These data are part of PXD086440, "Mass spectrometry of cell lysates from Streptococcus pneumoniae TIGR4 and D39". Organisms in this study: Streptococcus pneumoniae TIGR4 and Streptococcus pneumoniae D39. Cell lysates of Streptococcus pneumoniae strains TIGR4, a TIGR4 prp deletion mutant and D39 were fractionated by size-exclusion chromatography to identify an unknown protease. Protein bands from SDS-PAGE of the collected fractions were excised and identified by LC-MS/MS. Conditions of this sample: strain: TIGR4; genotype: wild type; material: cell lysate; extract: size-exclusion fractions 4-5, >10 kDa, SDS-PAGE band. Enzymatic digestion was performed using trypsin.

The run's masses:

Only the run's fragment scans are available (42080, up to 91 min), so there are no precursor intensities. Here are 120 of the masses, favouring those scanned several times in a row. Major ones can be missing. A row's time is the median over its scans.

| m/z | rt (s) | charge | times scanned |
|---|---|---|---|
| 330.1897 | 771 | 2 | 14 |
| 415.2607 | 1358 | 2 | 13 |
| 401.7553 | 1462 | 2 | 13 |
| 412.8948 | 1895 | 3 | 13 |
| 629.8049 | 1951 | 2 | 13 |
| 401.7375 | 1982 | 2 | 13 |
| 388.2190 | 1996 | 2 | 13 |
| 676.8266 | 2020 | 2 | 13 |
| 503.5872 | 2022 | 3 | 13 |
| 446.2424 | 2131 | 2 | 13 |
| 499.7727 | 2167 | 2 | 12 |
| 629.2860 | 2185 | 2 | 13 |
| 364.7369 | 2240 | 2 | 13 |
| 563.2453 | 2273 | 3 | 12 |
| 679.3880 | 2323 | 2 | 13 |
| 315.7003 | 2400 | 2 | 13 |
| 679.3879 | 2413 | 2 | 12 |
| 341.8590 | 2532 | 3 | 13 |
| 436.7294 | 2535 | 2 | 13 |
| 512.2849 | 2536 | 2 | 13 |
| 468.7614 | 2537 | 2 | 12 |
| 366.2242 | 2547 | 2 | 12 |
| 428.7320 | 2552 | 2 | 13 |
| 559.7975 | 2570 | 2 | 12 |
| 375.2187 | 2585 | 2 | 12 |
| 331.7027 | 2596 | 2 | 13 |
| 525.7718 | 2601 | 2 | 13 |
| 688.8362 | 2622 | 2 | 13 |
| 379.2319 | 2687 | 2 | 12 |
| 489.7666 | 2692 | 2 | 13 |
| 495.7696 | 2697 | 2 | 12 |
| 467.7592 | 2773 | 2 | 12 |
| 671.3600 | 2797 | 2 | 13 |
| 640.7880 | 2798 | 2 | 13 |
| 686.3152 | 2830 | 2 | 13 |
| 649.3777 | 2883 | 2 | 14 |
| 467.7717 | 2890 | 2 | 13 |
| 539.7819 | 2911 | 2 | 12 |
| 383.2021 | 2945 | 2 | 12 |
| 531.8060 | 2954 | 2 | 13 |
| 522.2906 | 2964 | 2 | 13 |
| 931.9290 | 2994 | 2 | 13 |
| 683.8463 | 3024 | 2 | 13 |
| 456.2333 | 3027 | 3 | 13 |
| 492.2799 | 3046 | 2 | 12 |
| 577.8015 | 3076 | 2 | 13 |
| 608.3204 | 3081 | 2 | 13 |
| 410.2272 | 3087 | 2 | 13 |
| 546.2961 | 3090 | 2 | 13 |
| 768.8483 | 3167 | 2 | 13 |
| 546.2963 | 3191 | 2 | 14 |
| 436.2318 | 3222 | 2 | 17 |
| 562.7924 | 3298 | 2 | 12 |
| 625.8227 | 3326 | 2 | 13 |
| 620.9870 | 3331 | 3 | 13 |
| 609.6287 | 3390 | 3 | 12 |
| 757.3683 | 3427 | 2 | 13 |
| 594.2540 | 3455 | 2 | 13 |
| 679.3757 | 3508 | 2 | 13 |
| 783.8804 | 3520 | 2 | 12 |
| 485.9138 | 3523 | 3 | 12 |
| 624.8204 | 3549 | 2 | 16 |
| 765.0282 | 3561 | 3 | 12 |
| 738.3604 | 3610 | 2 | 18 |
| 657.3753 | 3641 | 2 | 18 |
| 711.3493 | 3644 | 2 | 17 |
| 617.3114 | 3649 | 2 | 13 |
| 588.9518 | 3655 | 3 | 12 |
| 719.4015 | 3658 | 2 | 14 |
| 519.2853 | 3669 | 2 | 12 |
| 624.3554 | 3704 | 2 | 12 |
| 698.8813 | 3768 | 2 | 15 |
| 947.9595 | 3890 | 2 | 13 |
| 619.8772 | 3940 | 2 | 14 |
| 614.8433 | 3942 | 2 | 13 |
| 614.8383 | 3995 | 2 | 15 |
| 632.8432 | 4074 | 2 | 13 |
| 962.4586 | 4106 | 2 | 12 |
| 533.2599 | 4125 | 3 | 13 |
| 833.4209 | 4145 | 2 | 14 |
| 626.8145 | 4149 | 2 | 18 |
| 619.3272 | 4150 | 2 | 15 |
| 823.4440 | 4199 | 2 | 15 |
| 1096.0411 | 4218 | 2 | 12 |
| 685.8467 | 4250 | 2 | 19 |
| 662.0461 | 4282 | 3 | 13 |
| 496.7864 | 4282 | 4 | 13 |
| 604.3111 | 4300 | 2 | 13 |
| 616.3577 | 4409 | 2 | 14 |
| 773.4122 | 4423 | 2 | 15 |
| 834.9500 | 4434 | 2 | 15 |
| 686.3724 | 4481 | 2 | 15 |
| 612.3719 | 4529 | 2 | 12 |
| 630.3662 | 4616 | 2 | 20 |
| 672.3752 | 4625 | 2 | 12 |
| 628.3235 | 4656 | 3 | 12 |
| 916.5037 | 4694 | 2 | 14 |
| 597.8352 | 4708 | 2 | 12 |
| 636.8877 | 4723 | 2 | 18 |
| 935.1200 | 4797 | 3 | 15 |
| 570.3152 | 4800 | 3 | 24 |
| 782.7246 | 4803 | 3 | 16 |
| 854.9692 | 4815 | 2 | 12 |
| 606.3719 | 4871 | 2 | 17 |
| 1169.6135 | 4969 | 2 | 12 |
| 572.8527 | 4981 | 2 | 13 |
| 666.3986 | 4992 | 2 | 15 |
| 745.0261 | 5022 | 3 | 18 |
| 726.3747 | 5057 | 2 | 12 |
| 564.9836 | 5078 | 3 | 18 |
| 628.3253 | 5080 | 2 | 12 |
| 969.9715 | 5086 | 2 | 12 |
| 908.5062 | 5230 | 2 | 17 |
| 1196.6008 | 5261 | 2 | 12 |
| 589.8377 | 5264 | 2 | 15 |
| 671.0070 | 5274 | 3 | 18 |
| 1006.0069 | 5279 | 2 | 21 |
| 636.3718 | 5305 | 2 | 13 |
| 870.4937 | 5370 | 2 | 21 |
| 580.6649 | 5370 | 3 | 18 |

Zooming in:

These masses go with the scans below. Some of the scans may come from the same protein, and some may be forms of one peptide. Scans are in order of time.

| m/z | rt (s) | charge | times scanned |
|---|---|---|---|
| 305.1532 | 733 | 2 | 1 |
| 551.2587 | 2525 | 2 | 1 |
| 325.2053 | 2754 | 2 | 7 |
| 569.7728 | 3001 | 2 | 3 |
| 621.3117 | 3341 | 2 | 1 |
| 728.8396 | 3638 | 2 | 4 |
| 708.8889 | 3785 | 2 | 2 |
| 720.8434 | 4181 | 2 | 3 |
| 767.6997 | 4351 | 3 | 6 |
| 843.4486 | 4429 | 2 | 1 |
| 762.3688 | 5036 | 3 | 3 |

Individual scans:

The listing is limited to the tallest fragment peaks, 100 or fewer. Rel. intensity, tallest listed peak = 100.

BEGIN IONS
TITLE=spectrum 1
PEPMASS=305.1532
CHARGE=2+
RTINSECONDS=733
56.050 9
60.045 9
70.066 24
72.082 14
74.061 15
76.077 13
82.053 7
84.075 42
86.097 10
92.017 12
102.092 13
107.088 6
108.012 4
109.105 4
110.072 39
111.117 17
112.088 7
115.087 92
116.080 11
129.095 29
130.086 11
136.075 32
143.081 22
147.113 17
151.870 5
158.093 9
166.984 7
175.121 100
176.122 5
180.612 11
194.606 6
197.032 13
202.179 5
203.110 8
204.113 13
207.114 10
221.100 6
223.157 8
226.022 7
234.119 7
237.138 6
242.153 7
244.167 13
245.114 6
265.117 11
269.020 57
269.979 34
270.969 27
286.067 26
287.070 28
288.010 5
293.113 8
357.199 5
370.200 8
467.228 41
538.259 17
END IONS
Fragment assignments: -
Proposed sequence: unassigned

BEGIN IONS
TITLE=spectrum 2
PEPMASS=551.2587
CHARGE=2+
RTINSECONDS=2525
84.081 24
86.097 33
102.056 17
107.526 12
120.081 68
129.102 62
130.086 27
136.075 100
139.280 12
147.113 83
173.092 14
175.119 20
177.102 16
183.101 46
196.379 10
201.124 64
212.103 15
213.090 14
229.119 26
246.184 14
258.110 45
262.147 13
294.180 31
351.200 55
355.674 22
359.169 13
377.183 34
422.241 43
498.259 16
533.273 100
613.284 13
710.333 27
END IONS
Fragment assignments: immonium Y at 136.075; y_1 at 147.113; a_2 at 201.124; y_1-H2O at 129.102; y_1-NH3 at 130.086; y_6 at 710.333; b_2 at 229.119; immonium K-NH3 at 84.081; y_6 2+ at 355.674; a_1 at 102.056; y_4 at 498.259; y_5 at 613.284
Proposed sequence: EVYPDYTSK
Probability: 99%
Source protein: Glycosyl transferase, group 1 family protein (SPD_1200, A0A0H2ZP56)

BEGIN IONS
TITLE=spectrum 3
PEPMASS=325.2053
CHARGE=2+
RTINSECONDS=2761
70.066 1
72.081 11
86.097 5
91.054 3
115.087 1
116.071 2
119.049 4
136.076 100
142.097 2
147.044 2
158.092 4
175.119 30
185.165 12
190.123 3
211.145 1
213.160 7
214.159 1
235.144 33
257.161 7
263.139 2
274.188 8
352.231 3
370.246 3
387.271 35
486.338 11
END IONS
Fragment assignments: -
Proposed sequence: no peptide assigned

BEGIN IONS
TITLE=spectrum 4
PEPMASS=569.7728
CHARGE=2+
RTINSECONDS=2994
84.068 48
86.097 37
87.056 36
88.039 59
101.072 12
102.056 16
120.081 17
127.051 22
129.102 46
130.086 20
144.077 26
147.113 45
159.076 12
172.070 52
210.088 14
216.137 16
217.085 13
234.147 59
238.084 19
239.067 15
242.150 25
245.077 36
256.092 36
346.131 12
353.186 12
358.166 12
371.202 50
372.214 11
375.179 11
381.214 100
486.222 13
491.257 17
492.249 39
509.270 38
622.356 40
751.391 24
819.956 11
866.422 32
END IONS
Fragment assignments: y_3 at 381.214; immonium D at 88.039; y_2 at 234.147; b_2 at 172.070; y_1-H2O at 129.102; y_1 at 147.113; y_5 at 622.356; y_4-NH3 at 492.249; y_4 at 509.270; immonium L/I at 86.097; a_1 at 87.056; internal DE at 245.077; b_3-NH3 at 256.092; y_7 at 866.422; a_2 at 144.077; internal LQ at 242.150; y_6 at 751.391; y_1-NH3 at 130.086; immonium F at 120.081; y_4-H2O at 491.257; y_2-H2O at 216.137; immonium E at 102.056; internal DELQ at 486.222; immonium Q at 101.072; internal GT at 159.076
Proposed sequence: NGTDELQFSK
Probability: 99%
Source protein: Biotin carboxyl carrier protein of acetyl-CoA carboxylase (accB, A0A0H2ZN18)

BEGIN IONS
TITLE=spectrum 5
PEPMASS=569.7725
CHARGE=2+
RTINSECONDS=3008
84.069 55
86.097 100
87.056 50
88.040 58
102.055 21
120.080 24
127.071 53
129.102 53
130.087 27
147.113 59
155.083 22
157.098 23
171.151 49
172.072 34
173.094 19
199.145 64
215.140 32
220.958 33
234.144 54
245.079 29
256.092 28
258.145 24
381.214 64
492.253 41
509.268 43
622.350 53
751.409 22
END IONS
Same precursor as scan 4 and at about the same time. Recurring here: scan 4's b_2, y_1, y_2, y_3, y_4 and y_5.
Fragment assignments: immonium L/I at 86.097; y_3 at 381.214; y_1 at 147.113; immonium D at 88.040; y_2 at 234.144; y_1-H2O at 129.102; y_5 at 622.350; a_1 at 87.056; y_4 at 509.268; y_4-NH3 at 492.253; b_2 at 172.072; internal DE at 245.079; b_3-NH3 at 256.092; y_1-NH3 at 130.087; immonium F at 120.080; y_6 at 751.409; immonium E at 102.055
Proposed sequence: NGTDELQFSK
Probability: 99%
Source protein: Biotin carboxyl carrier protein of acetyl-CoA carboxylase (accB, A0A0H2ZN18)

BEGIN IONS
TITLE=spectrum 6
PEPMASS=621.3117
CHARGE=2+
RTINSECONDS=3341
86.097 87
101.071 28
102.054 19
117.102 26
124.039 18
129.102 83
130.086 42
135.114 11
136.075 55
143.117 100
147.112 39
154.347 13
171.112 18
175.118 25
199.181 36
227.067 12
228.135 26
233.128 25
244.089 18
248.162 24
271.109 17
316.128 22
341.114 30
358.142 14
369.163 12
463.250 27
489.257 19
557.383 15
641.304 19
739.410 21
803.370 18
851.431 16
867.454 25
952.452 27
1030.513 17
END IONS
Fragment assignments: immonium L/I at 86.097; y_1-H2O at 129.102; immonium Y at 136.075; y_1-NH3 at 130.086; y_1 at 147.112; immonium Q at 101.071; y_4 at 463.250; y_7 at 867.454; y_2 at 248.162; y_6 at 739.410; y_8 at 1030.513; b_3-NH3 at 358.142
Proposed sequence: NPYQYLSQTK
Probability: 99%
Source protein: Glycosyl transferase, group 1 family protein (SPD_1200, A0A0H2ZP56)

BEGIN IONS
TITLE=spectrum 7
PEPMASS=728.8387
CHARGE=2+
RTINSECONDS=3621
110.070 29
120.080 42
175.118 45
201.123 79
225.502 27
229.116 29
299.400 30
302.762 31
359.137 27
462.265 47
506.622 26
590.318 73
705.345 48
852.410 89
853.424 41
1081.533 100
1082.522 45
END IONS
Fragment assignments: y_7 at 852.410; a_2 at 201.123; y_5 at 590.318; y_6 at 705.345; y_4 at 462.265; y_1 at 175.118; immonium F at 120.080; b_2 at 229.116
Proposed sequence: DLM[+15.9949]TQFDQSSLR
Probability: 99%
Source protein: Biotin carboxyl carrier protein of acetyl-CoA carboxylase (accB, A0A0H2ZN18)

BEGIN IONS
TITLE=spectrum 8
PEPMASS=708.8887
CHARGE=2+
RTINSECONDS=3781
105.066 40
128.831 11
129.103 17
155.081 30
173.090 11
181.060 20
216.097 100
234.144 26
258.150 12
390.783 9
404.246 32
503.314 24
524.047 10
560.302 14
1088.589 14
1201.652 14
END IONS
Fragment assignments: b_2 at 216.097; y_4 at 404.246; y_2 at 234.144; y_5 at 503.314; y_1-H2O at 129.103; y_11 at 1088.589
Proposed sequence: SQLDAANTIVGISK
Probability: 90%
Source protein: Glycosyl transferase, group 1 family protein (SPD_1200, A0A0H2ZP56)

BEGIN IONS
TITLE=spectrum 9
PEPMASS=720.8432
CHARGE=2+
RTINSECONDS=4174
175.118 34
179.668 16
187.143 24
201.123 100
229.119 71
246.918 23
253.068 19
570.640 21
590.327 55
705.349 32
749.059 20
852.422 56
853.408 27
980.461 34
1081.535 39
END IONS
Relative to scan 7, this peptide measures about 15.99 Da lighter. Shared peaks include that scan's b_2, y_1, y_5, y_6 and y_7.
Fragment assignments: a_2 at 201.123; b_2 at 229.119; y_7 at 852.422; y_5 at 590.327; y_9 at 1081.535; y_8 at 980.461; y_1 at 175.118; y_6 at 705.349
Proposed sequence: DLMTQFDQSSLR
Probability: 99%
Source protein: Biotin carboxyl carrier protein of acetyl-CoA carboxylase (accB, A0A0H2ZN18)

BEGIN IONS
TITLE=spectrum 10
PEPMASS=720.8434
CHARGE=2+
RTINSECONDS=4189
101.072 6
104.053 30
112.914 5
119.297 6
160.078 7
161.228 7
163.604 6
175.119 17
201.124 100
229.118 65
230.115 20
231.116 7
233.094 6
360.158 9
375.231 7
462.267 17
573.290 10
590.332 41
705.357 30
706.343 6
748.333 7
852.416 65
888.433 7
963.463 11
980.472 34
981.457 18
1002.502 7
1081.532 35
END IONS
The same precursor as scan 9 and at about the same time. Recurring here: that scan's b_2, y_1, y_5, y_6, y_7, y_8 and y_9.
Fragment assignments: a_2 at 201.124; y_7 at 852.416; b_2 at 229.118; y_5 at 590.332; y_9 at 1081.532; y_8 at 980.472; y_6 at 705.357; immonium M at 104.053; internal TQ at 230.115; y_1 at 175.119; y_4 at 462.267; y_8-NH3 at 963.463; y_5-NH3 at 573.290; b_3 at 360.158; y_3 at 375.231; internal MT at 233.094; immonium Q at 101.072
Proposed sequence: DLMTQFDQSSLR
Probability: 99%
Source protein: Biotin carboxyl carrier protein of acetyl-CoA carboxylase (accB, A0A0H2ZN18)

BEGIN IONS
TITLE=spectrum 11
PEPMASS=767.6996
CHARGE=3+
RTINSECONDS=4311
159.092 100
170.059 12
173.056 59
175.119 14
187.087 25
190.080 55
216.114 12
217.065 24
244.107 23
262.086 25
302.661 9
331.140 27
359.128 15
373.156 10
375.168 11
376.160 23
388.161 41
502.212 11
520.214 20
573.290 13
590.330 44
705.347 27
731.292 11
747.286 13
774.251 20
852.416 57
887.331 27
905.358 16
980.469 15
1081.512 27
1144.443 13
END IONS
Compared with scan 7, the neutral mass is about 844.41 Da heavier. The peaks in common include that scan's y_1, y_5, y_6 and y_7.
Fragment assignments: y_7 at 852.416; y_5 at 590.330; y_9 at 1081.512; y_6 at 705.347; b_2 at 262.086; y_8 at 980.469; y_1 at 175.119; y_5-NH3 at 573.290; b_3 at 375.168
Proposed sequence: M[+15.9949]NLNDIKDLM[+15.9949]TQFDQSSLR
Probability: 90%
Source protein: Biotin carboxyl carrier protein of acetyl-CoA carboxylase (accB, A0A0H2ZN18)

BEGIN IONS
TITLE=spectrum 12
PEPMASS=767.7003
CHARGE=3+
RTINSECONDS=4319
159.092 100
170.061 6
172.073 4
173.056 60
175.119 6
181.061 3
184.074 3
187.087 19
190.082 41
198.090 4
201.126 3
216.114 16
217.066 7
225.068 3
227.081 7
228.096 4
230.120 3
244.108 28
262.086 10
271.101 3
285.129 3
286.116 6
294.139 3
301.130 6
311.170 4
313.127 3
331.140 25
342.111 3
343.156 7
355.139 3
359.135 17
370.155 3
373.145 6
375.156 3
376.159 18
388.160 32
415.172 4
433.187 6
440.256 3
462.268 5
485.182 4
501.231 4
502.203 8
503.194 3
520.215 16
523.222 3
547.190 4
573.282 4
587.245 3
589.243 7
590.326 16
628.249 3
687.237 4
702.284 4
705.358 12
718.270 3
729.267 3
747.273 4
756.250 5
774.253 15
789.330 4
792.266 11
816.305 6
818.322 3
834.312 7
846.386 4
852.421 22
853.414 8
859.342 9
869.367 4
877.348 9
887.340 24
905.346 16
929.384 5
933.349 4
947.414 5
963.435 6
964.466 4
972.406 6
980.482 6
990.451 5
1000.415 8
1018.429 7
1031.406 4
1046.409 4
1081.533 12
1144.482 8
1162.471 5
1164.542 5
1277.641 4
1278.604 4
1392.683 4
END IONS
Same precursor as scan 11 and at about the same time. The peaks in common include that scan's b_2, y_1, y_5, y_6, y_7, y_8 and y_9.
Fragment assignments: y_7 at 852.421; y_5 at 590.326; y_9 at 1081.533; y_6 at 705.358; b_2 at 262.086; y_8 at 980.482; y_1 at 175.119; y_4 at 462.268; y_12-CH4SO at 1392.683; b_2-CH4SO at 198.090; b_3-CH4SO at 311.170
Proposed sequence: M[+15.9949]NLNDIKDLM[+15.9949]TQFDQSSLR
Probability: 90%
Source protein: Biotin carboxyl carrier protein of acetyl-CoA carboxylase (accB, A0A0H2ZN18)

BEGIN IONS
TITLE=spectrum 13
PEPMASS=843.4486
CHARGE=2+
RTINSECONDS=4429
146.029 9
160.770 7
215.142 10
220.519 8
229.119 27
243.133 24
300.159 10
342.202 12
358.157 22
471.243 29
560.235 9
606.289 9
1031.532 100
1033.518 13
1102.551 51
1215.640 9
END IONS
Fragment assignments: y_9 at 1031.532; y_10 at 1102.551; b_4 at 471.243; b_2 at 229.119; internal IE at 243.133; internal DIE at 358.157; b_3 at 342.202; y_11 at 1215.640
Proposed sequence: IDIEIAPQSIC[+57.0215]TIGR
Probability: 90%
Source protein: Glycosyl transferase, group 1 family protein (SPD_1200, A0A0H2ZP56)

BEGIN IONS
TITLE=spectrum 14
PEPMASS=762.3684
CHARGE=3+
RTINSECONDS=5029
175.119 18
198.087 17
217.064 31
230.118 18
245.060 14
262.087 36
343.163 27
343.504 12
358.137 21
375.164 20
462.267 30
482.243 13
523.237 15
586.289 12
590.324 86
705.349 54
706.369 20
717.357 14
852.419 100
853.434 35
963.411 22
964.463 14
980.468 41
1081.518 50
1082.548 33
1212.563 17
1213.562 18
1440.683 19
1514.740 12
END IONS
Compared with scan 11, this peptide measures about 15.99 Da lighter. The peaks in common include scan 11's b_2, b_3, y_1, y_5, y_6, y_7, y_8 and y_9.
Fragment assignments: y_7 at 852.419; y_5 at 590.324; y_6 at 705.349; y_9 at 1081.518; y_8 at 980.468; b_2 at 262.087; y_4 at 462.267; internal LND at 343.163; b_3-NH3 at 358.137; b_3 at 375.164; y_12 at 1440.683; y_10 iso1 at 1213.562; y_1 at 175.119; b_2-CH4SO at 198.087; y_10 at 1212.563; b_2-NH3 at 245.060
Proposed sequence: M[+15.9949]NLNDIKDLMTQFDQSSLR
Probability: 99%
Source protein: Biotin carboxyl carrier protein of acetyl-CoA carboxylase (accB, A0A0H2ZN18)

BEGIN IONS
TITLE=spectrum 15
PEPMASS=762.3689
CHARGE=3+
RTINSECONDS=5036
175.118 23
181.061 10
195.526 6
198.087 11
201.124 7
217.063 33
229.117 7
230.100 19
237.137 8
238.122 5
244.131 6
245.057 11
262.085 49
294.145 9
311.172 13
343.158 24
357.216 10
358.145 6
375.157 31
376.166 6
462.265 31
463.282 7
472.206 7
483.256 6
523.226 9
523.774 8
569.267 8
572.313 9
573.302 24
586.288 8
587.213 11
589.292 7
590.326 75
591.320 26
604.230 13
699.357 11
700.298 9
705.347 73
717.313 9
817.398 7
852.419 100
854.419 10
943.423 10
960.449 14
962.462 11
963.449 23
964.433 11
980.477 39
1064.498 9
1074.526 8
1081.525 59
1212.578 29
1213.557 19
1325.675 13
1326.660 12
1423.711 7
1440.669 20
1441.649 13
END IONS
The same precursor as scan 14 and at about the same time. Recurring here: scan 14's y_4, y_5, y_6, y_7, y_8, y_9, y_10 and y_12.
Fragment assignments: y_7 at 852.419; y_5 at 590.326; y_6 at 705.347; y_9 at 1081.525; b_2 at 262.085; y_8 at 980.477; y_4 at 462.265; y_10 at 1212.578; internal LND at 343.158; y_5-NH3 at 573.302; y_8-NH3 at 963.449; y_1 at 175.118; y_12 at 1440.669; b_8 at 960.449; b_5 at 604.230; y_11 at 1325.675; b_3-CH4SO at 311.172; b_2-CH4SO at 198.087; b_5-NH3 at 587.213; b_2-NH3 at 245.057; y_8-H2O at 962.462; b_8-NH3 at 943.423; b_6 at 717.313; y_5-H2O at 572.313; b_6-NH3 at 700.298; y_9-NH3 at 1064.498; internal SL at 201.124; b_8-NH3 2+ at 472.206; internal DI at 229.117; internal KD at 244.131; b_3-NH3 at 358.145
Proposed sequence: M[+15.9949]NLNDIKDLMTQFDQSSLR
Probability: 99%
Source protein: Biotin carboxyl carrier protein of acetyl-CoA carboxylase (accB, A0A0H2ZN18)

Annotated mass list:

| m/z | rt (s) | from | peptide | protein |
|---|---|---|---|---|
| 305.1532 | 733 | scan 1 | unassigned | - |
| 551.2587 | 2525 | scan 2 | EVYPDYTSK | Glycosyl transferase, group 1 family protein (A0A0H2ZP56) |
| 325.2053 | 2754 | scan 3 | unassigned | - |
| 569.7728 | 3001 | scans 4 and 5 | NGTDELQFSK | accB |
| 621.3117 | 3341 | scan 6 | NPYQYLSQTK | Glycosyl transferase, group 1 family protein (A0A0H2ZP56) |
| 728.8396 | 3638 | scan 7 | DLM[+15.9949]TQFDQSSLR | accB |
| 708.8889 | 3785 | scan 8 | SQLDAANTIVGISK | Glycosyl transferase, group 1 family protein (A0A0H2ZP56) |
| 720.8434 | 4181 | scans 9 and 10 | DLMTQFDQSSLR | accB |
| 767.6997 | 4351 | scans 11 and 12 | M[+15.9949]NLNDIKDLM[+15.9949]TQFDQSSLR | accB |
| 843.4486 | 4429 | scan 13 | IDIEIAPQSIC[+57.0215]TIGR | Glycosyl transferase, group 1 family protein (A0A0H2ZP56) |
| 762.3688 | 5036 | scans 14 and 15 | M[+15.9949]NLNDIKDLMTQFDQSSLR | accB |

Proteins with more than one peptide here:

- Scans 2, 6, 8 and 13: 4 peptides of Glycosyl transferase, group 1 family protein (SPD_1200, A0A0H2ZP56). These scans cover residues 141-154, 162-170, 191-205 and 264-273 of its 366 residues.
- Scans 4, 5, 7, 9, 10, 11, 12, 14 and 15: 3 peptides of Biotin carboxyl carrier protein of acetyl-CoA carboxylase (accB, A0A0H2ZN18). These scans cover residues 1-19 and 25-34 of its 161 residues.